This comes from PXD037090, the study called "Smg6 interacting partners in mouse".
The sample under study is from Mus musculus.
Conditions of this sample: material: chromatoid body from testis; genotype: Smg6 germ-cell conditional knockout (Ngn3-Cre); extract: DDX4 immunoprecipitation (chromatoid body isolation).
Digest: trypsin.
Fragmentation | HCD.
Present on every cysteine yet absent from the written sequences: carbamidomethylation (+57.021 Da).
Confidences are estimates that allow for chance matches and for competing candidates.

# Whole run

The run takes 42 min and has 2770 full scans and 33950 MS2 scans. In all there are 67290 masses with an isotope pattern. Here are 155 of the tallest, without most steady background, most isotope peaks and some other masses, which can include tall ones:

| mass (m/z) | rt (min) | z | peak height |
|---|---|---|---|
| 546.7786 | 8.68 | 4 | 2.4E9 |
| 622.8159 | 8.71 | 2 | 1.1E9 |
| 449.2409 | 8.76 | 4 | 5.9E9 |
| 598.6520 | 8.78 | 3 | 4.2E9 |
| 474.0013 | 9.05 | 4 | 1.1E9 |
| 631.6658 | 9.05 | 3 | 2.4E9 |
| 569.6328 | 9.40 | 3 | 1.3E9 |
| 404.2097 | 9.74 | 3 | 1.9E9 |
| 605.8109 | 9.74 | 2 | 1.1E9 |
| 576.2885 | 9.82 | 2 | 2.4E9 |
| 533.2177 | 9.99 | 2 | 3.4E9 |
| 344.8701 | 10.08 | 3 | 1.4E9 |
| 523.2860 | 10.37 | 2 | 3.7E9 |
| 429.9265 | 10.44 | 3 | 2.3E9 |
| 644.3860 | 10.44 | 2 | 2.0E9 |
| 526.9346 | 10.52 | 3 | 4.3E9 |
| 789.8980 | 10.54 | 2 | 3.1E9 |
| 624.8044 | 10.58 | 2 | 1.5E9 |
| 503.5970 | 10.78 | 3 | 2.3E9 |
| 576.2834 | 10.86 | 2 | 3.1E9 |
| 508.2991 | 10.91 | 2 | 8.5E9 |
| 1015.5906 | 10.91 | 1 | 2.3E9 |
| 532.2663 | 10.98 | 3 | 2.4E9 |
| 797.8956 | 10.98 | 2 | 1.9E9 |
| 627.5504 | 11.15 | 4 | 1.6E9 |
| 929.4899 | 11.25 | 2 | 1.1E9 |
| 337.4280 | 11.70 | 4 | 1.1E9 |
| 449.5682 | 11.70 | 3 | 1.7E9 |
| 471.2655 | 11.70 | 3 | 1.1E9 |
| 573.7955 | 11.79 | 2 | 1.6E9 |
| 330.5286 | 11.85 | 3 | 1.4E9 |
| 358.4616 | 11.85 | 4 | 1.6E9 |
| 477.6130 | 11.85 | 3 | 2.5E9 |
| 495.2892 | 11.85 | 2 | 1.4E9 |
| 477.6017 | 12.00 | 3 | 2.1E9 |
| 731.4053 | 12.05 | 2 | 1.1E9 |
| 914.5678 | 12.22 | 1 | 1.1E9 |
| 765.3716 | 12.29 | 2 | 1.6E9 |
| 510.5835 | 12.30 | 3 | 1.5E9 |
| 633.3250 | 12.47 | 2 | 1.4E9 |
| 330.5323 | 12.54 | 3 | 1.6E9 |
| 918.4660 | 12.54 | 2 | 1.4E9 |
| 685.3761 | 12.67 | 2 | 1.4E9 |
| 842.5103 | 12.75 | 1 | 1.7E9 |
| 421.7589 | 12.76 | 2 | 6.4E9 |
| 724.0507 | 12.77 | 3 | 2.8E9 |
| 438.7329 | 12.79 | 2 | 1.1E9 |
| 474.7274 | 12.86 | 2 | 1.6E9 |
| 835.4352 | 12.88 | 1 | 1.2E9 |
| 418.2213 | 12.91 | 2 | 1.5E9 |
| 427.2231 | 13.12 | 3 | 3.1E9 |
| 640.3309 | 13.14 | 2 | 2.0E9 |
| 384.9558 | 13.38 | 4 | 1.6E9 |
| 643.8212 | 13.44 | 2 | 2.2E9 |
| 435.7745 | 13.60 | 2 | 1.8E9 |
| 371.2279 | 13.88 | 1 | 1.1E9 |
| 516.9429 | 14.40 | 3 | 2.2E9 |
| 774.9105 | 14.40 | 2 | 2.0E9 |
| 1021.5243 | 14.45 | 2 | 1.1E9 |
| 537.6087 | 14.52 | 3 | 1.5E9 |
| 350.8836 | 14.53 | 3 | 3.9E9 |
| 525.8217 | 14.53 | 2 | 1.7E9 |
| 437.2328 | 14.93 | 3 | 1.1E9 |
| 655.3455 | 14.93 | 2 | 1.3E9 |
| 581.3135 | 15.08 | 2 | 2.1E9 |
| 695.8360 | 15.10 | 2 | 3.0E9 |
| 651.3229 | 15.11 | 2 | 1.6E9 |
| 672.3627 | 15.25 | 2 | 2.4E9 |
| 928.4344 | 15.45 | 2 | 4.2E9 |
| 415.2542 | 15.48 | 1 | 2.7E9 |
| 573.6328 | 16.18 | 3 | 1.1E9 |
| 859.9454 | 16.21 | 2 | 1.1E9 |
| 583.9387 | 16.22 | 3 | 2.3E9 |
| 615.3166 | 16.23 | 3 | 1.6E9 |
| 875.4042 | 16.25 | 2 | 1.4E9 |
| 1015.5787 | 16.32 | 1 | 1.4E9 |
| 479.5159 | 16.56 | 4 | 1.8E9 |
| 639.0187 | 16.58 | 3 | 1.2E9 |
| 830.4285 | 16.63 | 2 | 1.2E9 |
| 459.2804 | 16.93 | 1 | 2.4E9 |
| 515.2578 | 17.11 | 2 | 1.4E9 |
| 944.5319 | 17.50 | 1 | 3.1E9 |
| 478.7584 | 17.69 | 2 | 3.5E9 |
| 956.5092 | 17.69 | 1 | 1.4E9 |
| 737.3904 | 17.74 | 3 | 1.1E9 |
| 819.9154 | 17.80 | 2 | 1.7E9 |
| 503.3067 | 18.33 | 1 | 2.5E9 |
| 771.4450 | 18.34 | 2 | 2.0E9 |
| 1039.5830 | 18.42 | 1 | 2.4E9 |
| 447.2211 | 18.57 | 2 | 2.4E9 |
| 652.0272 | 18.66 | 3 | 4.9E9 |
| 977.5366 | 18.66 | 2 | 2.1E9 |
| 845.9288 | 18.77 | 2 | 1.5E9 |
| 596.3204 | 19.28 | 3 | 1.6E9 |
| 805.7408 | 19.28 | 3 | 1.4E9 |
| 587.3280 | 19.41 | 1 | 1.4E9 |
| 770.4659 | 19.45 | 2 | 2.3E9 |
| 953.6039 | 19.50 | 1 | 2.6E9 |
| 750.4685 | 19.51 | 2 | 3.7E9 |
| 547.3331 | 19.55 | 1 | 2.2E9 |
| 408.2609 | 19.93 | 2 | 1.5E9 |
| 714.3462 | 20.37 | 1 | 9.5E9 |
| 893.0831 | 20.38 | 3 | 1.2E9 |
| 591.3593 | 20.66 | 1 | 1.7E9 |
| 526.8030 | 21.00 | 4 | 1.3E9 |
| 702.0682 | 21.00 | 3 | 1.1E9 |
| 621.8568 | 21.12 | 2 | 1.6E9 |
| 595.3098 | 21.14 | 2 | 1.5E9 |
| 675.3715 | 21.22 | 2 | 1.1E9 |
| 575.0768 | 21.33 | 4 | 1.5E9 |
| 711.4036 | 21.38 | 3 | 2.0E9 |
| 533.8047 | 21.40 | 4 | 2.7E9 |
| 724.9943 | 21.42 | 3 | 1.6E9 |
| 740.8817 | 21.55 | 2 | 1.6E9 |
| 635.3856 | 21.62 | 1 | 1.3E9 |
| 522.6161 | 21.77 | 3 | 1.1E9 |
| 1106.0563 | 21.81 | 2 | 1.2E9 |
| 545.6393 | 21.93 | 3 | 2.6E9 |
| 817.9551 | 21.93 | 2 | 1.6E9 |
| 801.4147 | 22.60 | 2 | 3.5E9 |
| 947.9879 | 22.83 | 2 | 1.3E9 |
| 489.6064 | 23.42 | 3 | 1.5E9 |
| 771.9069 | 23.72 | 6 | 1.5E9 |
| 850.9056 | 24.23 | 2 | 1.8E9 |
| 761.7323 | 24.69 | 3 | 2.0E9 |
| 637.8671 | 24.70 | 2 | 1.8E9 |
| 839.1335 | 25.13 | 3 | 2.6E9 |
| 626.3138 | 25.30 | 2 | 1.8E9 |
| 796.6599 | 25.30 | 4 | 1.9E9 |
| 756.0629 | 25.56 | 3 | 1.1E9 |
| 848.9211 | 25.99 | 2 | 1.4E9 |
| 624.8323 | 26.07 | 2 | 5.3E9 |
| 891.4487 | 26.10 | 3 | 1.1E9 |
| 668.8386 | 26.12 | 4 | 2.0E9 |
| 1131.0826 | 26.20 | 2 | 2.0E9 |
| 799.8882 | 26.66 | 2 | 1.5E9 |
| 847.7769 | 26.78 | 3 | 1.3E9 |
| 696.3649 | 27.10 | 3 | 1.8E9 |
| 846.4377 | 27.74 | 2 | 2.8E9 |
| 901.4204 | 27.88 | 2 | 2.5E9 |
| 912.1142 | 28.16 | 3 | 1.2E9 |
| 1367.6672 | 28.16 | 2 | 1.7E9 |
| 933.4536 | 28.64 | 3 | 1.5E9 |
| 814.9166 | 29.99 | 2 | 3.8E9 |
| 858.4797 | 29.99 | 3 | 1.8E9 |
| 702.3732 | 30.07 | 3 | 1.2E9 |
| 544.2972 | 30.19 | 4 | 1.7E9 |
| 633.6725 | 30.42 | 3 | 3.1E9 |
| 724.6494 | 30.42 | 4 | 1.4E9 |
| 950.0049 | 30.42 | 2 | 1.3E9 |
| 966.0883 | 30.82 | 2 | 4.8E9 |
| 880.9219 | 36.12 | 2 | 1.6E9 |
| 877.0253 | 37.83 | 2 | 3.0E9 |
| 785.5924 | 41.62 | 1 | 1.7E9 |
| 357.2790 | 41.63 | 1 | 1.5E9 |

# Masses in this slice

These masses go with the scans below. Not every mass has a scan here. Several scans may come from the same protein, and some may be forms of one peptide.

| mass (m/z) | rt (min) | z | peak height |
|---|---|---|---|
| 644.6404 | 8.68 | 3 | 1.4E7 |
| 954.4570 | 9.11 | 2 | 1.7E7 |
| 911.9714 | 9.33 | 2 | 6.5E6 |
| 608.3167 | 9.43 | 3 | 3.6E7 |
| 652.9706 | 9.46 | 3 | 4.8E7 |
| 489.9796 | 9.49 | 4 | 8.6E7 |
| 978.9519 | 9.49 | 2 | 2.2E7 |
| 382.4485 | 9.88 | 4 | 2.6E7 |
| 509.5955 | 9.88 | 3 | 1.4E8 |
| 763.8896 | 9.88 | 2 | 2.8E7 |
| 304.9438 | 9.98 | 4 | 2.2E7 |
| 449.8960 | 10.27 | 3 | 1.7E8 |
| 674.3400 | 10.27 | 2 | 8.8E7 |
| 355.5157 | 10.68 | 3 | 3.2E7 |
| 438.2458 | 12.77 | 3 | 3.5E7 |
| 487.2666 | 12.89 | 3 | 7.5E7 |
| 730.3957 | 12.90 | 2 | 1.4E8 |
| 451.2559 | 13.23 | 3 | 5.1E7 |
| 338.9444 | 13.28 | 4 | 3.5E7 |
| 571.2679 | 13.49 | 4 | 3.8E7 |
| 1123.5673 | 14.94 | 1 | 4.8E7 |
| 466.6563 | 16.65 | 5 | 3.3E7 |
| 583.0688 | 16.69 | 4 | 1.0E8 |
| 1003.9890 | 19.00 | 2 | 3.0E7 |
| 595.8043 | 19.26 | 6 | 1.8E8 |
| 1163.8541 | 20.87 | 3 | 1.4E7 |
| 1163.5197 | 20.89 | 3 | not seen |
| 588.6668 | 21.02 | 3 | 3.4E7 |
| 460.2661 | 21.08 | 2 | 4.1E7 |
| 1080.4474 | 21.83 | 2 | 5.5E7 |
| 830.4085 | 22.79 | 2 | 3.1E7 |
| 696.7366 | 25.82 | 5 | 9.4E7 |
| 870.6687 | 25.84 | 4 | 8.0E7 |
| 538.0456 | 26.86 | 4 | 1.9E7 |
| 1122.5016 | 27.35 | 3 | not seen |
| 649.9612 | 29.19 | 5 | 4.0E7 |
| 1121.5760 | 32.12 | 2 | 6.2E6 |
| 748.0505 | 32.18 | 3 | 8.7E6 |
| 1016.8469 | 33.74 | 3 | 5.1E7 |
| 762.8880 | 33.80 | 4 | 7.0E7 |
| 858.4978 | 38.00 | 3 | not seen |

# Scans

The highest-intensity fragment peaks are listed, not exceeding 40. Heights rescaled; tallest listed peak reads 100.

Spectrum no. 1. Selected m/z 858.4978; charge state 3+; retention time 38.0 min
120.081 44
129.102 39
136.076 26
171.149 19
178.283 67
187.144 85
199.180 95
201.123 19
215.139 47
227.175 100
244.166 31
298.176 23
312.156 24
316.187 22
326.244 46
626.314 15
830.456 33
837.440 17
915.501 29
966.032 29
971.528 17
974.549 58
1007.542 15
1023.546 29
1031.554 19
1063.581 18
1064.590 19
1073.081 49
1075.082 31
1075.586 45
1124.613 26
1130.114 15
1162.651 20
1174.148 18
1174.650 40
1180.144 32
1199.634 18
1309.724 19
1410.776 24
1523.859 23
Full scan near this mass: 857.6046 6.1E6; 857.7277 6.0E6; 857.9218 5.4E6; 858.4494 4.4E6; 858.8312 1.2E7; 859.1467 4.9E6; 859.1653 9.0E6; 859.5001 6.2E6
Assignments: 120.081 = imm F; 129.102 = y1-18; 187.144 = internal LT-28; 199.180 = a2; 201.123 = internal VT; 215.139 = internal LT; 227.175 = b2; 244.166 = y2; 312.156 = internal PVD; 326.244 = b3; 966.032 = y17-17(2+); 974.549 = y17(2+); 1031.554 = y18(2+); 1063.581 = y9; 1064.590 = y9 M+1; 1075.082 = y19(2+); 1075.586 = y19(2+) M+1; 1124.613 = y20(2+); 1162.651 = y10; 1174.148 = y21(2+); 1174.650 = y21(2+) M+1; 1309.724 = y11; 1410.776 = y12; 1523.859 = y13
First choice: IIVVSNPVDILTFVTWKLSGFPK
Estimated probability: 99%
Protein: L-lactate dehydrogenase (Ldhal6b, Q8BVP2)

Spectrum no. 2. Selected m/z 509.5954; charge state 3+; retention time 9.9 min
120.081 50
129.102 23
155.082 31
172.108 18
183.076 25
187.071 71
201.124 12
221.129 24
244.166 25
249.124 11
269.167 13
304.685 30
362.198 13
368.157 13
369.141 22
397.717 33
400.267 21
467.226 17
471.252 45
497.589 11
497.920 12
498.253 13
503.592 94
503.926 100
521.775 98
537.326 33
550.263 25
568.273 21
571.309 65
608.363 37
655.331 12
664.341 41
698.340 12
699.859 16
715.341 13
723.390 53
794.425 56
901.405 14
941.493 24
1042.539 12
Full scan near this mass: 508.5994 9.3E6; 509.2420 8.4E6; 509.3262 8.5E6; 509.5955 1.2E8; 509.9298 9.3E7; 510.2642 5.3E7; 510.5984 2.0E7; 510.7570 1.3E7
Assignments: 120.081 = imm F; 129.102 = y1-18; 172.108 = a2; 183.076 = b2-17; 187.071 = internal GE; 201.124 = internal VT; 221.129 = internal TF-28; 244.166 = y2; 249.124 = internal TF; 269.167 = y4(2+); 304.685 = y5(2+); 362.198 = y6(2+); 368.157 = b4-18; 369.141 = b4-17; 397.717 = y7(2+); 400.267 = y3; 467.226 = b5-18; 471.252 = y8(2+); 503.592 = p-18(3+); 503.926 = p-18(3+) M+1; 521.775 = y9(2+); 537.326 = y4; 568.273 = b6-18; 571.309 = y10(2+); 608.363 = y5; 655.331 = y12-18(2+); 664.341 = y12(2+); 699.859 = y13(2+); 715.341 = b7-18; 723.390 = y6; 794.425 = y7; 901.405 = b9-18; 941.493 = y8; 1042.539 = y9
First choice: QAGEVTFADAHRPK
Estimated probability: 99%
Protein: Serine/arginine-rich splicing factor 5 (Srsf5, O35326)

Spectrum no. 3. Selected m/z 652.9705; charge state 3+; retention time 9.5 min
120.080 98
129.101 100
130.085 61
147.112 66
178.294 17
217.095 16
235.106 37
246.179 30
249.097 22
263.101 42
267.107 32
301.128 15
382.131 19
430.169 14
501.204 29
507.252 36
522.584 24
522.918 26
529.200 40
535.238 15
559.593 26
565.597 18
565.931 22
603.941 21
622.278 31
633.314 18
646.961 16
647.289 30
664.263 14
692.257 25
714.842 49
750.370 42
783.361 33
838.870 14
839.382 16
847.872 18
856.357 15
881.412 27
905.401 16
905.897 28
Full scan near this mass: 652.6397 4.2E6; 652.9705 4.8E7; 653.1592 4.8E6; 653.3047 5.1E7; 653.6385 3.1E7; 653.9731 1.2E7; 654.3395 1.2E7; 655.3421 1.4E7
Assignments: 120.080 = imm F; 129.101 = y1-18; 130.085 = y1-17; 147.112 = y1; 235.106 = a2; 246.179 = y2; 249.097 = internal EH-18; 263.101 = b2; 267.107 = internal EH; 301.128 = internal HY; 382.131 = internal DEH; 430.169 = internal EHY; 501.204 = a4; 507.252 = y4; 522.584 = y12(3+); 522.918 = y12(3+) M+1; 529.200 = b4; 565.597 = y13(3+); 565.931 = y13(3+) M+1; 603.941 = y14(3+); 622.278 = y5; 633.314 = y10(2+); 646.961 = p-18(3+); 647.289 = p-17(3+); 664.263 = a5; 692.257 = b5; 714.842 = y11(2+); 750.370 = y6; 783.361 = y12(2+); 839.382 = y13-17(2+); 856.357 = b13(2+); 881.412 = y7; 905.401 = y14(2+); 905.897 = b14(2+)
First choice: FDEHYKQQMKDCTVK
Estimated probability: 99%
Protein: Sulfotransferase (Sult1e1, Q9D566)

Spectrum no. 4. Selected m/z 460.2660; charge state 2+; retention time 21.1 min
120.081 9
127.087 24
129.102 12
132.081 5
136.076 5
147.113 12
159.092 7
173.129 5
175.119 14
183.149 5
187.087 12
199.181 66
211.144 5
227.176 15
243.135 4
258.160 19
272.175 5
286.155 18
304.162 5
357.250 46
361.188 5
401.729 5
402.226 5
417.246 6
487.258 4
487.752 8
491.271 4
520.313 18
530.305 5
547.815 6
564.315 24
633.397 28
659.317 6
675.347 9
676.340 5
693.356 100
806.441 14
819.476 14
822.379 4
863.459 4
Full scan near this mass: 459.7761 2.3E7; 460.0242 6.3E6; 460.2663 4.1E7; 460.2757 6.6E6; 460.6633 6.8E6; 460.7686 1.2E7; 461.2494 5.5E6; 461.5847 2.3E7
Assignments: 120.081 = imm F; 175.119 = y1; 199.181 = a2; 227.176 = b2; 243.135 = internal IE; 304.162 = y2; 417.246 = y3; 564.315 = y4; 675.347 = y5-18; 693.356 = y5; 806.441 = y6
First choice: LIEFLER
Estimated probability: 99%
Protein: Sulfotransferase (Sult1e1, Q9D566)
Probable second peptide in the scan: VWIYPIK [z=2] - 147.113 = y1; 286.155 = b2; 357.250 = y3; 520.313 = y4; 633.397 = y5; 819.476 = y6

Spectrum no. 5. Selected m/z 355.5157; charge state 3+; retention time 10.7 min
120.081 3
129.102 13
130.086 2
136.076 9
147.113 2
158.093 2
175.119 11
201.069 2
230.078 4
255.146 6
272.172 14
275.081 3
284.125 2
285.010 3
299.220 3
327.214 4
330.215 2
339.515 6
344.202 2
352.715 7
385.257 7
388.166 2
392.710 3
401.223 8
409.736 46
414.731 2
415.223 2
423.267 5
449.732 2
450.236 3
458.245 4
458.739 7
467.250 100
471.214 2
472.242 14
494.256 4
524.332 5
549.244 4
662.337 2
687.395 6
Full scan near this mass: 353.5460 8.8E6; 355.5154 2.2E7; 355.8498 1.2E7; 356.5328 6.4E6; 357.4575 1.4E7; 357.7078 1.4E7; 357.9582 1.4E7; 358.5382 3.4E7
Assignments: 136.076 = imm Y; 158.093 = y1-17; 175.119 = y1; 230.078 = internal DN; 255.146 = y2-17; 272.172 = y2; 344.202 = y5-17(2+); 352.715 = y5(2+); 385.257 = y3; 401.223 = y6-17(2+); 409.736 = y6(2+); 458.245 = y7-18(2+); 458.739 = y7-17(2+); 467.250 = y7(2+); 524.332 = y4-17; 549.244 = internal DNYR; 687.395 = y5-17
First choice: MDNYRIPR
Estimated probability: 99%
Protein: Peroxisomal acyl-coenzyme A oxidase 1 (Acox1, Q9R0H0)

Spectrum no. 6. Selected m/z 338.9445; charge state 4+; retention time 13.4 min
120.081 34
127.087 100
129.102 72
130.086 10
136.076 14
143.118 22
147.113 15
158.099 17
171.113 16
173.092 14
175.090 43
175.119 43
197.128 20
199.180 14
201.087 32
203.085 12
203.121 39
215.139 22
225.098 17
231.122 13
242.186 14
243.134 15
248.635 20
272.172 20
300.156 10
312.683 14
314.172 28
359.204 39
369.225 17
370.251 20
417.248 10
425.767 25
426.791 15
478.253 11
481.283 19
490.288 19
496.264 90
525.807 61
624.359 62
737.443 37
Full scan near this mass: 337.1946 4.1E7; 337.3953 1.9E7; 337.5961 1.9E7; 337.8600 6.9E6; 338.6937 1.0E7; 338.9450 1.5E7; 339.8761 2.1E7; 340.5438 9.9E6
Assignments: 143.118 = internal VA-28; 171.113 = internal VA; 173.092 = internal AE-28; 175.090 = a2; 175.119 = y1; 201.087 = internal AE; 203.085 = b2; 215.139 = internal EI-28; 225.098 = internal HS; 242.186 = internal IK; 243.134 = internal EI; 248.635 = y4(2+); 272.172 = y2; 300.156 = internal VAE; 312.683 = y5(2+); 314.172 = internal AEI; 359.204 = y3; 369.225 = y6(2+); 425.767 = y7(2+); 478.253 = y4-18; 481.283 = y8-18(2+); 490.288 = y8(2+); 496.264 = y4; 525.807 = y9(2+); 624.359 = y5; 737.443 = y6
First choice: AMVAEIIKHSPR via the M+1 peak
Estimated probability: 99%
Protein: L-lactate dehydrogenase (Ldhal6b, Q8BVP2)

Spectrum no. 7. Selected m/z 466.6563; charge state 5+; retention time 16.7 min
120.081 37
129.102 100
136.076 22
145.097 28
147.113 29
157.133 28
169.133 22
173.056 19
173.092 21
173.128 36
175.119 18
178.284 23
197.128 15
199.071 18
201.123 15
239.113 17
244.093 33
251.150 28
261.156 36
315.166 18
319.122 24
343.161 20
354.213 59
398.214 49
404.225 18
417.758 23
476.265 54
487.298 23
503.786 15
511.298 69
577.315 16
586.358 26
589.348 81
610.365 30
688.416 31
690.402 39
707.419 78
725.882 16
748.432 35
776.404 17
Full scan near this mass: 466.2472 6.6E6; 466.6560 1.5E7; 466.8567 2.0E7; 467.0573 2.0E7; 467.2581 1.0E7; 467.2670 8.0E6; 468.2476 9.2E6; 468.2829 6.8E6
Assignments: 129.102 = y1-18; 145.097 = a2; 147.113 = y1; 173.092 = b2; 261.156 = y2; 315.166 = internal KGE; 354.213 = y6(2+); 398.214 = y3; 511.298 = y4; 610.365 = y5; 707.419 = y6
First choice: ATVKGELIQHISSEEPVLHNK
Estimated probability: 90%
Protein: L-lactate dehydrogenase (Ldhal6b, Q8BVP2)

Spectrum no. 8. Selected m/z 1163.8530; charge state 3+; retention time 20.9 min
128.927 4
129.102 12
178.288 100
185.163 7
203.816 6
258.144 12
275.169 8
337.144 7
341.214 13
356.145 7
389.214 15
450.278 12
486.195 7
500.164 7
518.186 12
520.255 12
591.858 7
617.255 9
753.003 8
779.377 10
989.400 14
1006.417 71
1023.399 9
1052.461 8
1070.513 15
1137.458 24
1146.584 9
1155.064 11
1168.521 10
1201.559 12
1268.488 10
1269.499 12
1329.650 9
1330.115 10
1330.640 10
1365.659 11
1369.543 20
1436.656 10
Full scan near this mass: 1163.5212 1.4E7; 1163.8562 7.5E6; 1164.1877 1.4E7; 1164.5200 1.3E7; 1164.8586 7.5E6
Assignments: 129.102 = y1-18; 185.163 = a2; 258.144 = y2-17; 275.169 = y2; 341.214 = b3; 356.145 = internal PEE; 389.214 = y3; 520.255 = y4; 779.377 = b13(2+); 989.400 = y8-17; 1006.417 = y8; 1023.399 = y17(2+); 1070.513 = b9; 1137.458 = y9; 1201.559 = b10; 1268.488 = y10; 1269.499 = y10 M+1; 1329.650 = b11; 1369.543 = y11
First choice: IVQHTSFQEMKNNPSTNYTMMPEEMMNQK via the M+1 peak
Estimated probability: 90%
Protein: Sulfotransferase (Sult1e1, Q9D566)

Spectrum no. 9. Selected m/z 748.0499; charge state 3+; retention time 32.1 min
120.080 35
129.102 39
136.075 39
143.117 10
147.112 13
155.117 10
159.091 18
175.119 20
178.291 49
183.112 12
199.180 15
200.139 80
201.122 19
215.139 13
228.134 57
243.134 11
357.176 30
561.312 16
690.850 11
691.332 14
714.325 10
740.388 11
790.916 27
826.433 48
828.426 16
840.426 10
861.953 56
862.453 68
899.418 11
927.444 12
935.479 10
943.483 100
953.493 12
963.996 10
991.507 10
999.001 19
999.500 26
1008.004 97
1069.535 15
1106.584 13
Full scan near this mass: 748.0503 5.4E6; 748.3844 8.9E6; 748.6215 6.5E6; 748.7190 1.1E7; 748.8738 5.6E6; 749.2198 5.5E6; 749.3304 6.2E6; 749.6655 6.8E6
Assignments: 136.075 = imm Y; 175.119 = y1; 183.112 = internal TV-18; 200.139 = a2; 201.122 = internal TV; 215.139 = internal LE-28; 228.134 = b2; 243.134 = internal LE; 357.176 = b3; 561.312 = y4; 740.388 = y12(2+); 790.916 = y13(2+); 826.433 = y14(2+); 861.953 = y15(2+); 862.453 = y15(2+) M+1; 943.483 = y16(2+); 999.001 = y17-18(2+); 999.500 = y17-17(2+); 1008.004 = y17(2+)
First choice: NLEYAATVLESVYIDETRR
Estimated probability: 99%
Protein: Dual specificity calcium/calmodulin-dependent 3',5'-cyclic nucleotide phosphodiesterase 1C (Pde1c, Q64338)

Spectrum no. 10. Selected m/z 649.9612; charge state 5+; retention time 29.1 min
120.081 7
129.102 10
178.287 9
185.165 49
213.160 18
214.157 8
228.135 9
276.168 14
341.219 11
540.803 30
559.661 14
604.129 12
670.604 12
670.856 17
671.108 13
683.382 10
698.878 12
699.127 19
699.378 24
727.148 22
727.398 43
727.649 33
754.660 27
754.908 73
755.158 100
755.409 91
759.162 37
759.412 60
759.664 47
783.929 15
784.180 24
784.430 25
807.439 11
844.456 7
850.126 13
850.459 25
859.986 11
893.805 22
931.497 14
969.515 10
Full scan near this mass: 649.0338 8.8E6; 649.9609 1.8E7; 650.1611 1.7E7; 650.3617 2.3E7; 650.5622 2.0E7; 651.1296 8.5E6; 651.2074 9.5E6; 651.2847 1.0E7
Assignments: nothing assigned
First choice: no reliable match

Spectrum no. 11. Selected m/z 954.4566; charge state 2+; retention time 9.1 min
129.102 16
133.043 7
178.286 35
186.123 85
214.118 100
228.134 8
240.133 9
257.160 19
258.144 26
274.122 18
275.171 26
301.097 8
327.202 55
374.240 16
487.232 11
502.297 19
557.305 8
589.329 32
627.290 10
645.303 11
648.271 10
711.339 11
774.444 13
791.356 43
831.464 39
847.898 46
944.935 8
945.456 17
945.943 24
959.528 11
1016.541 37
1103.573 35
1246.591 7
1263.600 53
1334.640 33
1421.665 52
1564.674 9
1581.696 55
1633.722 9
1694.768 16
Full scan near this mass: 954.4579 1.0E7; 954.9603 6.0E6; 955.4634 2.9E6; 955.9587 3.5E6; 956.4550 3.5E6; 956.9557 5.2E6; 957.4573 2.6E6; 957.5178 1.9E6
Assignments: 129.102 = y1-18; 133.043 = imm C(cam); 186.123 = a2; 214.118 = b2; 228.134 = internal VQ; 257.160 = y2-18; 258.144 = y2-17; 274.122 = internal LC; 275.171 = y2; 327.202 = b3; 374.240 = y3; 487.232 = b4; 502.297 = y5; 589.329 = y6; 627.290 = b6-18; 645.303 = b6; 711.339 = y15(2+); 774.444 = y8; 791.356 = y16(2+); 831.464 = y9; 847.898 = y17(2+); 945.456 = p-18(2+); 945.943 = p-17(2+); 959.528 = y10; 1016.541 = y11; 1103.573 = y12; 1246.591 = y13-17; 1263.600 = y13; 1334.640 = y14; 1421.665 = y15; 1564.674 = y16-17; 1581.696 = y16; 1633.722 = b17; 1694.768 = y17
First choice: NVLCSACSGQGGKSGAVQK
Estimated probability: 99%
Protein: DnaJ homolog subfamily A member 2 (Dnaja2, Q9QYJ0)

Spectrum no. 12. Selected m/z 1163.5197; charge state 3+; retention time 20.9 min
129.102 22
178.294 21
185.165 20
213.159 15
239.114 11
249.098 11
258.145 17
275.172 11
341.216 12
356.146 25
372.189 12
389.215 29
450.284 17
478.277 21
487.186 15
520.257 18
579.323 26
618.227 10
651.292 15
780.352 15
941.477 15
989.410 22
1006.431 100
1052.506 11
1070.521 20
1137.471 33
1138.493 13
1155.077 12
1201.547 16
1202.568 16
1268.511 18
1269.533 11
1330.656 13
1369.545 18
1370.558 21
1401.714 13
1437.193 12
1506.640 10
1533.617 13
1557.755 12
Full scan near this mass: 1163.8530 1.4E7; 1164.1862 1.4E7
Assignments: 129.102 = y1-18; 185.165 = a2; 213.159 = b2; 239.114 = internal HT; 258.145 = y2-17; 275.172 = y2; 341.216 = b3; 356.146 = internal PEE; 372.189 = y3-17; 389.215 = y3; 450.284 = a4; 478.277 = b4; 487.186 = internal MPEE; 520.257 = y4; 579.323 = b5; 618.227 = internal PEEMM; 651.292 = y5; 780.352 = y6; 941.477 = b8; 989.410 = y8-17; 1006.431 = y8; 1052.506 = b9-18; 1070.521 = b9; 1137.471 = y9; 1201.547 = b10; 1268.511 = y10; 1369.545 = y11; 1370.558 = y11 M+1; 1557.755 = b13
First choice: IVQHTSFQEMKNNPSTNYTMMPEEMMNQK
Estimated probability: 99%
Protein: Sulfotransferase (Sult1e1, Q9D566)

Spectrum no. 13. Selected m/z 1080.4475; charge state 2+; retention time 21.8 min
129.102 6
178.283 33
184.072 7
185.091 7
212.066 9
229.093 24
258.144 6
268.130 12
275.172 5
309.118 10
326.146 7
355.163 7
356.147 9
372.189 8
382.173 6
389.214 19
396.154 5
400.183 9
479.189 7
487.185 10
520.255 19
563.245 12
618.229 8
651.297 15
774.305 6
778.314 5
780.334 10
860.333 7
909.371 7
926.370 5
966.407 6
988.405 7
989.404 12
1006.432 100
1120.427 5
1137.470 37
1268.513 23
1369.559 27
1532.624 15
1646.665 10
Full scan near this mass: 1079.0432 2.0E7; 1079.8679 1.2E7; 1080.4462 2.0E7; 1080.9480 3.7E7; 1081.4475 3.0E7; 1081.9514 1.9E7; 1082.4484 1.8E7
Relative to scan 12, the neutral mass is about 1328.66 Da lighter. The peaks in common include scan 12's y3, y4, y5, y6, y8, y9, y10 and y11. Shifted by that mass: scan 12's b13 to 229.093 (b2 here).
Assignments: 129.102 = y1-18; 185.091 = internal PS; 212.066 = b2-17; 229.093 = b2; 258.144 = y2-17; 275.172 = y2; 309.118 = b3-17; 326.146 = b3; 356.147 = internal PEE; 372.189 = y3-17; 389.214 = y3; 396.154 = b4-17; 400.183 = internal NPST; 487.185 = internal MPEE; 520.255 = y4; 563.245 = internal PSTNY; 618.229 = internal PEEMM; 651.297 = y5; 774.305 = b7-17; 780.334 = y6; 966.407 = y16(2+); 989.404 = y8-17; 1006.432 = y8; 1137.470 = y9; 1268.513 = y10; 1369.559 = y11; 1532.624 = y12; 1646.665 = y13
First choice: NNPSTNYTMMPEEMMNQK
Estimated probability: 99%
Protein: Sulfotransferase (Sult1e1, Q9D566)

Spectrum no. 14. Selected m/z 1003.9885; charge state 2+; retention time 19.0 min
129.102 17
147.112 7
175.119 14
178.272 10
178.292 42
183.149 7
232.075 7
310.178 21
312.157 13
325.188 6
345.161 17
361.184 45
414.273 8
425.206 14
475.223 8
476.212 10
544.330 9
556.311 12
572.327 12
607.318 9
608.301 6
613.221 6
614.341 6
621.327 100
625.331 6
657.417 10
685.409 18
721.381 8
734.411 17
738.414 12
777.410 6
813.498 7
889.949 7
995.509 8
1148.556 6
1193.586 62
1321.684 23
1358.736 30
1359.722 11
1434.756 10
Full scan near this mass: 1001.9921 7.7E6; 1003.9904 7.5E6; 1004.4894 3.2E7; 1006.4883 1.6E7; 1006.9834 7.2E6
Assignments: 129.102 = y1-18; 147.112 = y1; 310.178 = y2; 312.157 = internal PVD; 325.188 = internal PIN; 425.206 = y3; 475.223 = internal PVDY; 621.327 = y5; 625.331 = internal PINNSV; 734.411 = y6; 1358.736 = y12
First choice: SSGSDGSAPINNSVIPVDYK
Estimated probability: 90%
Protein: Dual specificity calcium/calmodulin-dependent 3',5'-cyclic nucleotide phosphodiesterase 1C (Pde1c, Q64338)

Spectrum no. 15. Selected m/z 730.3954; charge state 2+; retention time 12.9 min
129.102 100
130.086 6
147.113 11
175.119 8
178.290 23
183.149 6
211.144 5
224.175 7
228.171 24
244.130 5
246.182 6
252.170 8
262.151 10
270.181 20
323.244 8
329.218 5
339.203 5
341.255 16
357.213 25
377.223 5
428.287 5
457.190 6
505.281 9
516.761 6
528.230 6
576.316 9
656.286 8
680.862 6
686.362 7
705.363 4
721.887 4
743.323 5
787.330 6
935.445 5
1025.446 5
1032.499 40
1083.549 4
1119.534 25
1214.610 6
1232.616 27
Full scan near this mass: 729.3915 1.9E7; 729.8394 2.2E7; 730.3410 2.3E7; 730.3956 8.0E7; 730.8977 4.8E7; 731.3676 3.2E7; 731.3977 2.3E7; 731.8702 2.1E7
Assignments: 129.102 = y1-18; 130.086 = y1-17; 147.113 = y1; 211.144 = b2-17; 228.171 = b2; 246.182 = y2; 323.244 = b3-18; 329.218 = internal KLS; 341.255 = b3; 377.223 = y3; 428.287 = b4; 457.190 = internal PTEE; 505.281 = y4; 516.761 = y9(2+); 528.230 = internal PTEEA; 576.316 = y5; 656.286 = internal PTEEAQ; 680.862 = y12(2+); 705.363 = y6; 721.887 = p-17(2+); 935.445 = y8; 1032.499 = y9; 1119.534 = y10; 1214.610 = b11; 1232.616 = y11
First choice: VKLSPTEEAQMVK
Estimated probability: 99%
Protein: L-lactate dehydrogenase (Ldhal6b, Q8BVP2)

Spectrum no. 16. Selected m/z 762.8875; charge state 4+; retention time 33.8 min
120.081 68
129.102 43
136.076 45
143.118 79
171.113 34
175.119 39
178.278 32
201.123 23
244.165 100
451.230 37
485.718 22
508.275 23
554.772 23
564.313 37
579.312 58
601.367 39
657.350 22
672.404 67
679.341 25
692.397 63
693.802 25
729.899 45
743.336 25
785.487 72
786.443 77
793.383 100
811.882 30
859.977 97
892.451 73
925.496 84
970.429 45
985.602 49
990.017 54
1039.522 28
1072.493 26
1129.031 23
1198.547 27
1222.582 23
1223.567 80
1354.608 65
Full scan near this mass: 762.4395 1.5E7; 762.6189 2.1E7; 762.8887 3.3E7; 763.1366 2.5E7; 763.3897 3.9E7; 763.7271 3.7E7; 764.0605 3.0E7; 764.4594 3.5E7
Assignments: 120.081 = imm F; 129.102 = y1-18; 136.076 = imm Y; 244.165 = y2; 485.718 = b7(2+); 508.275 = y4; 579.312 = y5; 692.397 = y6; 729.899 = y13(2+); 786.443 = y14(2+); 859.977 = y15(2+); 925.496 = y16(2+); 970.429 = b7; 990.017 = y17(2+); 1072.493 = b17(2+); 1129.031 = b18(2+); 1198.547 = b9
First choice: FTKYWEDVEMFLARPDDLVIATYPK via the M+1 peak
Estimated probability: 99%
Protein: Sulfotransferase (Sult1e1, Q9D566)

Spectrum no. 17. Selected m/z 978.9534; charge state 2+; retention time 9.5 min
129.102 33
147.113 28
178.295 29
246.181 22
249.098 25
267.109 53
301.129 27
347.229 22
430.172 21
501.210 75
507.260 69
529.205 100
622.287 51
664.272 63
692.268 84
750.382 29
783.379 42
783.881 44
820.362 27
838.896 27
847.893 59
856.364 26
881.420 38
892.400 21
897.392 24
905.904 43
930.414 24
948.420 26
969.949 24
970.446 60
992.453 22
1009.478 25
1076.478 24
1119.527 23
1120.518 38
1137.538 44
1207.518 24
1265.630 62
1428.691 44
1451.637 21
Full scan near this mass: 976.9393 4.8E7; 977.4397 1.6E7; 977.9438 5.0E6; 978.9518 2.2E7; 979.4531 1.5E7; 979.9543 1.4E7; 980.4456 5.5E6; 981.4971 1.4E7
The same neutral mass as scan 3, at another charge and at about the same time. Recurring here: that scan's b14(2+), y1, y2, y4, y5, y6, y7 and y12(2+).
Assignments: 129.102 = y1-18; 147.113 = y1; 246.181 = y2; 249.098 = internal EH-18; 267.109 = internal EH; 301.129 = internal HY; 347.229 = y3; 430.172 = internal EHY; 501.210 = a4; 507.260 = y4; 529.205 = b4; 622.287 = y5; 664.272 = a5; 692.268 = b5; 750.382 = y6; 783.379 = y12(2+); 783.881 = y12(2+) M+1; 820.362 = b6; 838.896 = y13-18(2+); 856.364 = b13(2+); 881.420 = y7; 897.392 = b14-17(2+); 905.904 = b14(2+); 930.414 = b7-18; 948.420 = b7; 969.949 = p-18(2+); 992.453 = y8-17; 1009.478 = y8; 1076.478 = b8; 1119.527 = y9-18; 1120.518 = y9-17; 1137.538 = y9; 1207.518 = b9; 1265.630 = y10; 1428.691 = y11
First choice: FDEHYKQQMKDCTVK
Estimated probability: 99%
Protein: Sulfotransferase (Sult1e1, Q9D566)

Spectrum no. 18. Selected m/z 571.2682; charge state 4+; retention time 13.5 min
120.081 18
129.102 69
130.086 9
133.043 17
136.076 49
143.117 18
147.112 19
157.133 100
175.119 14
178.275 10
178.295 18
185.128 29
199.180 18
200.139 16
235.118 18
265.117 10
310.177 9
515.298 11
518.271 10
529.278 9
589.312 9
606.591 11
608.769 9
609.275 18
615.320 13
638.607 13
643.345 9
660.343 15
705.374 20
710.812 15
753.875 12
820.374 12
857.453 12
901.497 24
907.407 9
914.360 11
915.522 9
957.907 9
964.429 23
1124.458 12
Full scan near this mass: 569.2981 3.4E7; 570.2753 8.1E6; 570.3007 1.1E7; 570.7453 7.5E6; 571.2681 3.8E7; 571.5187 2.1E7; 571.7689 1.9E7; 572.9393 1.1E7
Assignments: 129.102 = y1-18; 130.086 = y1-17; 133.043 = imm C(cam); 136.076 = imm Y; 147.112 = y1; 157.133 = a2; 185.128 = b2; 235.118 = internal PH; 265.117 = internal YT; 310.177 = y2; 518.271 = y4; 589.312 = y5; 638.607 = y17(3+); 660.343 = y6; 820.374 = y7; 907.407 = y8; 964.429 = y9; 1124.458 = y10
First choice: AIIAPHAGYTYCGSCAAHAYK
Estimated probability: 99%
Protein: Protein MEMO1 (Memo1, Q91VH6)

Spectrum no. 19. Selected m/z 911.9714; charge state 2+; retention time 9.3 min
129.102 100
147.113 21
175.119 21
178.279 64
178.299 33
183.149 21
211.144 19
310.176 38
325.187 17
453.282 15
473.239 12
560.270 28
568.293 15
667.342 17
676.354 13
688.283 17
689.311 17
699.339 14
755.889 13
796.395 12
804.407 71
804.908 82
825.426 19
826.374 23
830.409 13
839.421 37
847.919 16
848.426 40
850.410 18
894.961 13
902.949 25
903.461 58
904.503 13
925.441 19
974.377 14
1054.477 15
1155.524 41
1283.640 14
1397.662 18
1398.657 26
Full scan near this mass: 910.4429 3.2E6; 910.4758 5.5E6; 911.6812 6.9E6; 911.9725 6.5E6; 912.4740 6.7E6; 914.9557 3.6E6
Assignments: 129.102 = y1-18; 147.113 = y1; 183.149 = internal PL-28; 211.144 = internal PL; 310.176 = y2; 325.187 = internal PLN; 453.282 = internal PLNK; 473.239 = y3; 560.270 = y4; 667.342 = b12-17(2+); 689.311 = y5; 699.339 = y11(2+); 755.889 = y12(2+); 804.407 = y13(2+); 804.908 = y13(2+) M+1; 826.374 = y6; 830.409 = b14-17(2+); 847.919 = y14(2+); 903.461 = p-17(2+); 925.441 = y7; 1054.477 = y8; 1155.524 = y9; 1283.640 = y10; 1397.662 = y11; 1398.657 = y11 M+1
First choice: KSPLNKTEVHESYYK
Estimated probability: 99%
Protein: Peroxisomal acyl-coenzyme A oxidase 1 (Acox1, Q9R0H0)

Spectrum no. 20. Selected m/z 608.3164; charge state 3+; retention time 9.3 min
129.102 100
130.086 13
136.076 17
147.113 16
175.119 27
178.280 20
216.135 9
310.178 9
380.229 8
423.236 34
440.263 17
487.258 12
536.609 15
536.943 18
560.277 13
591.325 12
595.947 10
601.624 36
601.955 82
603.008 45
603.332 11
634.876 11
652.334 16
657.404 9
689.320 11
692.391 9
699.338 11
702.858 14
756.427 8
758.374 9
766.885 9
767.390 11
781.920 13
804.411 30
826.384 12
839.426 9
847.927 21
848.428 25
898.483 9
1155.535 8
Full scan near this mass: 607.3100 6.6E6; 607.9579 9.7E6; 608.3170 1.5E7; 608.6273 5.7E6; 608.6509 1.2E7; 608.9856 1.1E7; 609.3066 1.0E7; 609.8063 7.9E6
The same neutral mass as scan 19, in a different charge state and at about the same time. The peaks in common include that scan's y2, y4, y5, y6, y9, y11(2+), y13(2+) and y14(2+).
Assignments: 129.102 = y1-18; 130.086 = y1-17; 136.076 = imm Y; 147.113 = y1; 216.135 = b2; 310.178 = y2; 536.609 = y13(3+); 536.943 = y13(3+) M+1; 560.277 = y4; 689.320 = y5; 699.338 = y11(2+); 804.411 = y13(2+); 826.384 = y6; 839.426 = y14-17(2+); 847.927 = y14(2+); 848.428 = y14(2+) M+1; 1155.535 = y9
First choice: KSPLNKTEVHESYYK
Estimated probability: 99%
Protein: Peroxisomal acyl-coenzyme A oxidase 1 (Acox1, Q9R0H0)

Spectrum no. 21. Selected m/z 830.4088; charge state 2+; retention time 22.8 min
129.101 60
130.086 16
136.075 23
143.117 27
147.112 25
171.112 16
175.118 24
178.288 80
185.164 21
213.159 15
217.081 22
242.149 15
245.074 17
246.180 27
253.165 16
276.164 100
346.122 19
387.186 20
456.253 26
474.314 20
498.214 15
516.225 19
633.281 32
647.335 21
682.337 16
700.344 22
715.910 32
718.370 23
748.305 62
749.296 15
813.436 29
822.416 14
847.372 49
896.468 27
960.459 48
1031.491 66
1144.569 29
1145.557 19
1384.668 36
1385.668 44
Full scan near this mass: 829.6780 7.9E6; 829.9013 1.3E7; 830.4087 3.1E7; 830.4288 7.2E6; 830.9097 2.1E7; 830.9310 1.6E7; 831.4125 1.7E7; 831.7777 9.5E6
Assignments: 129.101 = y1-18; 130.086 = y1-17; 143.117 = a2; 147.112 = y1; 171.112 = b2; 185.164 = internal LV-28; 213.159 = internal LV; 217.081 = internal TD; 245.074 = internal DE; 346.122 = internal TDE; 387.186 = b4; 498.214 = b5-18; 516.225 = b5; 633.281 = y5; 682.337 = b7-18; 700.344 = b7; 748.305 = y6; 813.436 = b8; 847.372 = y7; 960.459 = y8; 1031.491 = y9; 1144.569 = y10; 1384.668 = b13; 1385.668 = b13 M+1
First choice: GLTDELALVDNNEEK
Estimated probability: 99%
Protein: L-lactate dehydrogenase (Ldhal6b, Q8BVP2)

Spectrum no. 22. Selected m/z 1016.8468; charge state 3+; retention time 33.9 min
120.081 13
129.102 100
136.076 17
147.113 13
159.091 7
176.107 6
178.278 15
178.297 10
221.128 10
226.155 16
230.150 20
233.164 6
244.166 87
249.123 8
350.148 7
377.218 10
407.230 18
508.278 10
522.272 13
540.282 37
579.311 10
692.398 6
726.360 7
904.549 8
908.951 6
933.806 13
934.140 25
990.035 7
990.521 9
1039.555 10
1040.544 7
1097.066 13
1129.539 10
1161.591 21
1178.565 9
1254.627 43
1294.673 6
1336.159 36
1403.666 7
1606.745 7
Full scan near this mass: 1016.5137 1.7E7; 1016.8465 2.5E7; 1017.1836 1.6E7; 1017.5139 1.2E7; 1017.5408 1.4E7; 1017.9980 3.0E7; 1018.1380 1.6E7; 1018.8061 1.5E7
Assignments: 120.081 = imm F; 129.102 = y1-18; 136.076 = imm Y; 147.113 = y1; 159.091 = imm W; 221.128 = a2; 226.155 = y2-18; 230.150 = internal TK; 244.166 = y2; 249.123 = b2; 350.148 = internal YW; 377.218 = b3; 407.230 = y3; 508.278 = y4; 522.272 = b4-18; 540.282 = b4; 579.311 = y5; 692.398 = y6; 726.360 = b5; 904.549 = y8; 933.806 = y23(3+); 934.140 = y23(3+) M+1; 1039.555 = y18(2+); 1097.066 = y19(2+); 1161.591 = y20(2+); 1178.565 = b19(2+); 1254.627 = y21(2+); 1336.159 = y22(2+)
First choice: FTKYWEDVEMFLARPDDLVIATYPK via the M+1 peak
Estimated probability: 99%
Protein: Sulfotransferase (Sult1e1, Q9D566)

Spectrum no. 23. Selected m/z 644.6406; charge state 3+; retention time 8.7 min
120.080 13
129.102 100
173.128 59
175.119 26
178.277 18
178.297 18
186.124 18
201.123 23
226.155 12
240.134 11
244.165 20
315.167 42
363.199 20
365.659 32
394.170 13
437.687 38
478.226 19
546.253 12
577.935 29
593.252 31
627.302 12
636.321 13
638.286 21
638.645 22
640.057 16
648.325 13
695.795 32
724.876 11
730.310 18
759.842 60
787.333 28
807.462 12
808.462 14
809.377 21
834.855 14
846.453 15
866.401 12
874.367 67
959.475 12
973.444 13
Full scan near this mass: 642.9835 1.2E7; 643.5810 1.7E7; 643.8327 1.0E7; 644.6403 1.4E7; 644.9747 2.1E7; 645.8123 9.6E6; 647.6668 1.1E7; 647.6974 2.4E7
Assignments: 173.128 = a2; 175.119 = y1; 201.123 = b2; 315.167 = b3; 363.199 = y3; 365.659 = y6(2+); 394.170 = y7(2+); 437.687 = y8(2+); 478.226 = y4; 577.935 = y17(3+); 593.252 = y5; 638.286 = y13(2+); 695.795 = y14(2+); 730.310 = y6; 759.842 = y15(2+); 787.333 = y7; 809.377 = y16(2+); 866.401 = y17(2+); 874.367 = y8; 959.475 = b10
First choice: SLNVKDSGGTVSGHDDTSR
Estimated probability: 99%
Protein: Centromere protein C (Cenpc, P49452)

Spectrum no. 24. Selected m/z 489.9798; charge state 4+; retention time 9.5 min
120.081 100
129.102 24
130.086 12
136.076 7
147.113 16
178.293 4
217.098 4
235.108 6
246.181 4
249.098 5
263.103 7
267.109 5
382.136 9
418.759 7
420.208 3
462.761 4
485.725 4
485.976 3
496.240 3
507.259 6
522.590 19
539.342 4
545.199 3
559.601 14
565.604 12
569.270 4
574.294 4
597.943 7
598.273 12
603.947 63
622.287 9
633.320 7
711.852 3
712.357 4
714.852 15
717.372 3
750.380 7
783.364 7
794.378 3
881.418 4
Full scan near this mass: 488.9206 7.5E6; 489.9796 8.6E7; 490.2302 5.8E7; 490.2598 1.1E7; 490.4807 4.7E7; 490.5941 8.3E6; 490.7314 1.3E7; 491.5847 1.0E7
Same neutral mass as scan 3, at another charge and at about the same time. The peaks in common include that scan's y5, y6, y7, y10(2+), y11(2+), y12(3+), y13(3+) and y14(3+).
Assignments: 120.081 = imm F; 129.102 = y1-18; 130.086 = y1-17; 136.076 = imm Y; 147.113 = y1; 235.108 = a2; 246.181 = y2; 249.098 = internal EH-18; 263.103 = b2; 267.109 = internal EH; 382.136 = internal DEH; 485.725 = p-17(4+); 485.976 = p-17(4+) M+1; 496.240 = y8-18(2+); 507.259 = y4; 522.590 = y12(3+); 545.199 = internal DEHY; 565.604 = y13(3+); 569.270 = y9(2+); 603.947 = y14(3+); 622.287 = y5; 633.320 = y10(2+); 714.852 = y11(2+); 750.380 = y6; 881.418 = y7
First choice: FDEHYKQQMKDCTVK
Estimated probability: 99%
Protein: Sulfotransferase (Sult1e1, Q9D566)

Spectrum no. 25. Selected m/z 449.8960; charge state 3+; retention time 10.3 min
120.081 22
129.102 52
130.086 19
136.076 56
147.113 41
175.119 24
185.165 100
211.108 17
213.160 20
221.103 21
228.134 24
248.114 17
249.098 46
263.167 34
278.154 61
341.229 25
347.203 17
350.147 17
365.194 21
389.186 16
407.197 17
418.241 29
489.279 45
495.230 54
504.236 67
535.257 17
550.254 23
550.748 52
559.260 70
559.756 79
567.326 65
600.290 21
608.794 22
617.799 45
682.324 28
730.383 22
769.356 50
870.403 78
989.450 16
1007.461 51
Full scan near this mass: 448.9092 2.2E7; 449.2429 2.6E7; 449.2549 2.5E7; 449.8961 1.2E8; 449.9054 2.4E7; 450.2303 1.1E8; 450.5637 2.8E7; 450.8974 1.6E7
Assignments: 120.081 = imm F; 129.102 = y1-18; 130.086 = y1-17; 147.113 = y1; 185.165 = a2; 213.160 = b2; 228.134 = internal VQ; 278.154 = y2; 365.194 = internal VQH; 389.186 = y3-18; 407.197 = y3; 495.230 = y8-18(2+); 504.236 = y8(2+); 535.257 = y4; 559.260 = y9-18(2+); 559.756 = y9-17(2+); 608.794 = y10-18(2+); 617.799 = y10(2+); 682.324 = y5; 769.356 = y6; 870.403 = y7; 989.450 = y8-18; 1007.461 = y8
First choice: IVQHTSFQEMK
Estimated probability: 99%
Protein: Sulfotransferase (Sult1e1, Q9D566)

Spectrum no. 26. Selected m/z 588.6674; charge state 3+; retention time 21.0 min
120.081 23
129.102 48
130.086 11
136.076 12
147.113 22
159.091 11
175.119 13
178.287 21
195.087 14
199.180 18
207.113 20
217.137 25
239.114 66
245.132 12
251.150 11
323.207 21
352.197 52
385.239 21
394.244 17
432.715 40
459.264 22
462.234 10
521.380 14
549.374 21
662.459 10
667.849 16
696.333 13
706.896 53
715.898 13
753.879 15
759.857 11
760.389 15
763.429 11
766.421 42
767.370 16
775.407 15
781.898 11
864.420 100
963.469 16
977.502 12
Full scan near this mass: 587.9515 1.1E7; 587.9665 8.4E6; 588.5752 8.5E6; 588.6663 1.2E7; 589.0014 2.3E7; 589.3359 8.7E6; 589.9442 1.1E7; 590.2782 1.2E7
Assignments: 120.081 = imm F; 129.102 = y1-18; 130.086 = y1-17; 147.113 = y1; 159.091 = imm W; 239.114 = b2; 251.150 = internal HL; 323.207 = internal PPK; 352.197 = b3; 385.239 = b7-18(2+); 394.244 = b7(2+); 432.715 = y7(2+); 462.234 = y3; 549.374 = internal PPKLL; 696.333 = y5; 706.896 = y12(2+); 767.370 = y6; 864.420 = y7; 977.502 = y8
First choice: THLPPKLLPASFWEK
Estimated probability: 99%
Protein: Sulfotransferase (Sult1e1, Q9D566)

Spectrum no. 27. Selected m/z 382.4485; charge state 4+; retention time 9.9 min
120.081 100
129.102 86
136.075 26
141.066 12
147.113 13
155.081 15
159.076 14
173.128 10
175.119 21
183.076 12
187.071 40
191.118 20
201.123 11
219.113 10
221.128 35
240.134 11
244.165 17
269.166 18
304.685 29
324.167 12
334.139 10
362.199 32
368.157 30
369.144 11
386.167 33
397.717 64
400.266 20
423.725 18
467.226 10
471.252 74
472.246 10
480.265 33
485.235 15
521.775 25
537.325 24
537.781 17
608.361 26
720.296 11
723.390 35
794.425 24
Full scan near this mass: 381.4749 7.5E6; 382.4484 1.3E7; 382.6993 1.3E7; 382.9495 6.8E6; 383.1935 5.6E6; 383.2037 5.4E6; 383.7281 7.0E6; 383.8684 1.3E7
Same neutral mass as scan 2, in a different charge state and at about the same time. Recurring here: that scan's y5, y5(2+), y6, y6(2+), y7, y7(2+), y8(2+) and y9(2+).
Assignments: 120.081 = imm F; 129.102 = y1-18; 147.113 = y1; 159.076 = internal GE-28; 173.128 = internal VT-28; 183.076 = b2-17; 187.071 = internal GE; 191.118 = internal FA-28; 201.123 = internal VT; 219.113 = internal FA; 244.165 = y2; 269.166 = y4(2+); 304.685 = y5(2+); 334.139 = internal FAD; 362.199 = y6(2+); 368.157 = b4-18; 369.144 = b4-17; 386.167 = b4; 397.717 = y7(2+); 400.266 = y3; 467.226 = b5-18; 471.252 = y8(2+); 485.235 = b5; 521.775 = y9(2+); 537.325 = y4; 608.361 = y5; 723.390 = y6; 794.425 = y7
First choice: QAGEVTFADAHRPK
Estimated probability: 99%
Protein: Serine/arginine-rich splicing factor 5 (Srsf5, O35326)

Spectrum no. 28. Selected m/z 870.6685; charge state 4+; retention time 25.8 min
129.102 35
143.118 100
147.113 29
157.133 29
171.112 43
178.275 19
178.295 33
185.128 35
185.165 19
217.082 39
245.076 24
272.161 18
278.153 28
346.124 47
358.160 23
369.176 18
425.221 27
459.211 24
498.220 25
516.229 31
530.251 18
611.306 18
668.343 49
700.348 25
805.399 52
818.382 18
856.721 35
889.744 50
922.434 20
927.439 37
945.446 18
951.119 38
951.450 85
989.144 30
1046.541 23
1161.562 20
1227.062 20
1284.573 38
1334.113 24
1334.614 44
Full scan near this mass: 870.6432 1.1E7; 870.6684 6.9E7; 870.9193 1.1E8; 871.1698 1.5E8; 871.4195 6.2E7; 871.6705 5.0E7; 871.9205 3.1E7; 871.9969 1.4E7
Relative to scan 21, this peptide measures about 1819.84 Da heavier. The peaks in common include scan 21's b2, b5, b7 and y1.
Assignments: 129.102 = y1-18; 143.118 = a2; 147.113 = y1; 157.133 = internal LA-28; 171.112 = b2; 185.128 = internal LA; 217.082 = internal TD; 245.076 = internal DE; 272.161 = b3; 278.153 = y2; 346.124 = internal TDE; 358.160 = internal DEL; 369.176 = b4-18; 425.221 = y3; 459.211 = internal LTDE; 498.220 = b5-18; 516.229 = b5; 611.306 = b6-18; 668.343 = y6; 700.348 = b7; 805.399 = y7; 818.382 = y21(3+); 856.721 = y22(3+); 889.744 = y23(3+); 927.439 = y24(3+); 951.119 = y25(3+); 951.450 = y25(3+) M+1; 1046.541 = y9; 1161.562 = y10; 1227.062 = y21(2+); 1284.573 = y22(2+); 1334.113 = y23(2+); 1334.614 = y23(2+) M+1
First choice: GLTDELALVDNNEEKMKGETMDLQHGSVFMK
Estimated probability: 99%
Protein: L-lactate dehydrogenase (Ldhal6b, Q8BVP2)

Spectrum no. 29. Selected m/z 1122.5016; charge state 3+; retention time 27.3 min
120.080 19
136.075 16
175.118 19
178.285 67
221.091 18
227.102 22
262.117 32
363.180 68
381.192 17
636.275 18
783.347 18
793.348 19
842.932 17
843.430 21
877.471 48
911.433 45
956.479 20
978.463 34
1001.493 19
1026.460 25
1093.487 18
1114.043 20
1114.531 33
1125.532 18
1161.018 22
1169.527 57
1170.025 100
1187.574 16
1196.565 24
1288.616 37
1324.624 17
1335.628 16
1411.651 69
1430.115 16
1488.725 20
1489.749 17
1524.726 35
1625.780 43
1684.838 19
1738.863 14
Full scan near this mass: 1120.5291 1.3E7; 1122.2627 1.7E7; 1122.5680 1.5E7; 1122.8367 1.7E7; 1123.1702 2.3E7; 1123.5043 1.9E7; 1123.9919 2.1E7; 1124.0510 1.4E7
Assignments: 120.080 = imm F; 136.075 = imm Y; 175.118 = y1; 262.117 = b3; 793.348 = y6; 978.463 = y8; 1093.487 = y9; 1161.018 = y20-17(2+); 1169.527 = y20(2+); 1170.025 = y20(2+) M+1; 1335.628 = y11
First choice: GFGFVEFEDPRDADDAVYELDGKELCSER
Estimated probability: 90%
Protein: Serine/arginine-rich splicing factor 5 (Srsf5, O35326)
Probable second peptide in the scan: STGNFLTLSQAVDKFSADGMR [z=2] - 363.180 = y3; 636.275 = y6; 783.347 = y7; 911.433 = y8; 1026.460 = y9; 1125.532 = y10; 1196.565 = y11; 1324.624 = y12; 1411.651 = y13; 1625.780 = y15; 1738.863 = y16

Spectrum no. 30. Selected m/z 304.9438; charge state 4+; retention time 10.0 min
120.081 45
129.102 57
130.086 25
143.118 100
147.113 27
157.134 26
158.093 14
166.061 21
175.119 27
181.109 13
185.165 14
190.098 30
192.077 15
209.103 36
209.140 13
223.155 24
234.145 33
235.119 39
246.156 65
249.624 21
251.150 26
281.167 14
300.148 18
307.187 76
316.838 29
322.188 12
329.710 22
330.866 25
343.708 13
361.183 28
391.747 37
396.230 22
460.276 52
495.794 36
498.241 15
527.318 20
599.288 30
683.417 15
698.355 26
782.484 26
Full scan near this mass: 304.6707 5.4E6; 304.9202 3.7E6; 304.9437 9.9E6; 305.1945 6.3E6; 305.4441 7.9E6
Assignments: 129.102 = y1-18; 130.086 = y1-17; 147.113 = y1; 234.145 = y2; 307.187 = y8(3+); 322.188 = internal LAH; 330.866 = y9(3+); 391.747 = y7(2+); 460.276 = y8(2+); 495.794 = y9(2+); 527.318 = y5; 683.417 = y6; 782.484 = y7
First choice: LLAHVRPPVSK
Estimated probability: 99%
Protein: ATP-dependent 6-phosphofructokinase, muscle type (Pfkm, P47857)

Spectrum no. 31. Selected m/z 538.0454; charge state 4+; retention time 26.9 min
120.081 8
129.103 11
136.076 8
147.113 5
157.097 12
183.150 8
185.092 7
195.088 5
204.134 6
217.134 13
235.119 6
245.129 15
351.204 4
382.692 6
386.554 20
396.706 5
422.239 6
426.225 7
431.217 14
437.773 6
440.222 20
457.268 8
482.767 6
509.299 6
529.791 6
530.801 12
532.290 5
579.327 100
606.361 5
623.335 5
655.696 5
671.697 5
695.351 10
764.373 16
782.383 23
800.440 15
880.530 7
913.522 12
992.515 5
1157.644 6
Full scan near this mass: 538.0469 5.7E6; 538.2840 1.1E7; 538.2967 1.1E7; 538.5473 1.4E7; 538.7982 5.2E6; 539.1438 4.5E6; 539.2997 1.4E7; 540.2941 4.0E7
Assignments: 120.081 = imm F; 129.103 = y1-18; 136.076 = imm Y; 147.113 = y1; 157.097 = a2; 185.092 = b2; 195.088 = internal GH; 204.134 = y2; 217.134 = internal PF-28; 235.119 = internal PH; 245.129 = internal PF; 351.204 = y3; 382.692 = b7-18(2+); 386.554 = y11(3+); 422.239 = y4; 431.217 = b8-18(2+); 440.222 = b8(2+); 457.268 = y9(2+); 530.801 = y10(2+); 532.290 = b5; 579.327 = y11(2+); 606.361 = y6; 655.696 = y18(3+); 695.351 = b6; 764.373 = b7-18; 782.383 = b7; 800.440 = y8; 913.522 = y9; 992.515 = b9; 1157.644 = y11
First choice: SPPHIYSPIPFLGHAIAFGK
Estimated probability: 99%
Protein: Lanosterol 14-alpha demethylase (Cyp51a1, Q8K0C4)

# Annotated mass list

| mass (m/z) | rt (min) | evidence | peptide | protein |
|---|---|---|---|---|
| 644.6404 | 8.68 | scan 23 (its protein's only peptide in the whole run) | SLNVKDSGGTVSGHDDTSR | Cenpc (rests on one peptide) |
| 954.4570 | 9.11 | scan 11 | NVLCSACSGQGGKSGAVQK | Dnaja2 |
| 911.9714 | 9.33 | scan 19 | KSPLNKTEVHESYYK | Acox1 |
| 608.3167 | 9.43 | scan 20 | KSPLNKTEVHESYYK | Acox1 |
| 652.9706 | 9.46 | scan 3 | FDEHYKQQMKDCTVK | Sult1e1 |
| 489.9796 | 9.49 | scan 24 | FDEHYKQQMKDCTVK | Sult1e1 |
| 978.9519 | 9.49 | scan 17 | FDEHYKQQMKDCTVK | Sult1e1 |
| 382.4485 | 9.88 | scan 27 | QAGEVTFADAHRPK | Srsf5 |
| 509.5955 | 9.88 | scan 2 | QAGEVTFADAHRPK | Srsf5 |
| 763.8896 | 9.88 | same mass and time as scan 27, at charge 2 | QAGEVTFADAHRPK | Srsf5 |
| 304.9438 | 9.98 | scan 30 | LLAHVRPPVSK | Pfkm |
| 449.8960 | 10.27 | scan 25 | IVQHTSFQEMK | Sult1e1 |
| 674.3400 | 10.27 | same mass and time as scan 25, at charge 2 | IVQHTSFQEMK | Sult1e1 |
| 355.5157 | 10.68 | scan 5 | MDNYRIPR | Acox1 |
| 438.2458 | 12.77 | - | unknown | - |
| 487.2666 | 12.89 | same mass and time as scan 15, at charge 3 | VKLSPTEEAQMVK | Ldhal6b |
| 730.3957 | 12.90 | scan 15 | VKLSPTEEAQMVK | Ldhal6b |
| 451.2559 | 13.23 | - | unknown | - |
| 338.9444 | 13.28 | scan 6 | AMVAEIIKHSPR via the M+1 peak | Ldhal6b |
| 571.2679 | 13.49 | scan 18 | AIIAPHAGYTYCGSCAAHAYK | Memo1 |
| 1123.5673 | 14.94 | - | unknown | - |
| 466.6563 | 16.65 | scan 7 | ATVKGELIQHISSEEPVLHNK | Ldhal6b |
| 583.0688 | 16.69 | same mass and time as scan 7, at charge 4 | ATVKGELIQHISSEEPVLHNK | Ldhal6b |
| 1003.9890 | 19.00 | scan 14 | SSGSDGSAPINNSVIPVDYK | Pde1c |
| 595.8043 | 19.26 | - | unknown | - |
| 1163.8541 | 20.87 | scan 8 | IVQHTSFQEMKNNPSTNYTMMPEEMMNQK via the M+1 peak | Sult1e1 |
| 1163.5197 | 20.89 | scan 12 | IVQHTSFQEMKNNPSTNYTMMPEEMMNQK | Sult1e1 |
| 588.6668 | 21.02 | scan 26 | THLPPKLLPASFWEK | Sult1e1 |
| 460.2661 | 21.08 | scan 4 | LIEFLER | Sult1e1 |
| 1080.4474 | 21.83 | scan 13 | NNPSTNYTMMPEEMMNQK | Sult1e1 |
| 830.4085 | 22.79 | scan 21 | GLTDELALVDNNEEK | Ldhal6b |
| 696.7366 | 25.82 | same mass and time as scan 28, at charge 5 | GLTDELALVDNNEEKMKGETMDLQHGSVFMK | Ldhal6b |
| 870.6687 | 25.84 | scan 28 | GLTDELALVDNNEEKMKGETMDLQHGSVFMK | Ldhal6b |
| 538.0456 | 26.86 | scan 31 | SPPHIYSPIPFLGHAIAFGK | Cyp51a1 |
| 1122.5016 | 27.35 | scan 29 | GFGFVEFEDPRDADDAVYELDGKELCSER | Srsf5 |
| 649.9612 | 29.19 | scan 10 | unknown | - |
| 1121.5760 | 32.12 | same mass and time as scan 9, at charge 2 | NLEYAATVLESVYIDETRR | Pde1c |
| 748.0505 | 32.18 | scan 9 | NLEYAATVLESVYIDETRR | Pde1c |
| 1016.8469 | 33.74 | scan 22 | FTKYWEDVEMFLARPDDLVIATYPK via the M+1 peak | Sult1e1 |
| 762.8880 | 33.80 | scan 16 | FTKYWEDVEMFLARPDDLVIATYPK via the M+1 peak | Sult1e1 |
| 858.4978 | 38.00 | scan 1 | IIVVSNPVDILTFVTWKLSGFPK | Ldhal6b |

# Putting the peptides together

- Scans 1, 6, 7, 15, 21 and 28: 6 peptides of L-lactate dehydrogenase (Ldhal6b, Q8BVP2). These scans cover residues 52-72, 93-123, 169-180, 183-205 and 356-368 of its 382 residues.
- Scans 2, 27 and 29: 2 peptides of Serine/arginine-rich splicing factor 5 (Srsf5, O35326). These scans cover residues 38-66 and 130-143 of its 269 residues.
- Scans 3, 4, 8, 12, 13, 16, 17, 22, 24, 25 and 26: 7 peptides of Sulfotransferase (Sult1e1, Q9D566). These scans cover residues 24-48, 107-121, 207-213, 223-251 and 276-290 of its 295 residues.
- Scans 5, 19 and 20: 2 peptides of Peroxisomal acyl-coenzyme A oxidase 1 (Acox1, Q9R0H0). These scans cover residues 242-249 and 638-652 of its 661 residues.
- Scans 9 and 14: 2 peptides of Dual specificity calcium/calmodulin-dependent 3',5'-cyclic nucleotide phosphodiesterase 1C (Pde1c, Q64338). These scans cover residues 64-82 and 485-504 of its 706 residues.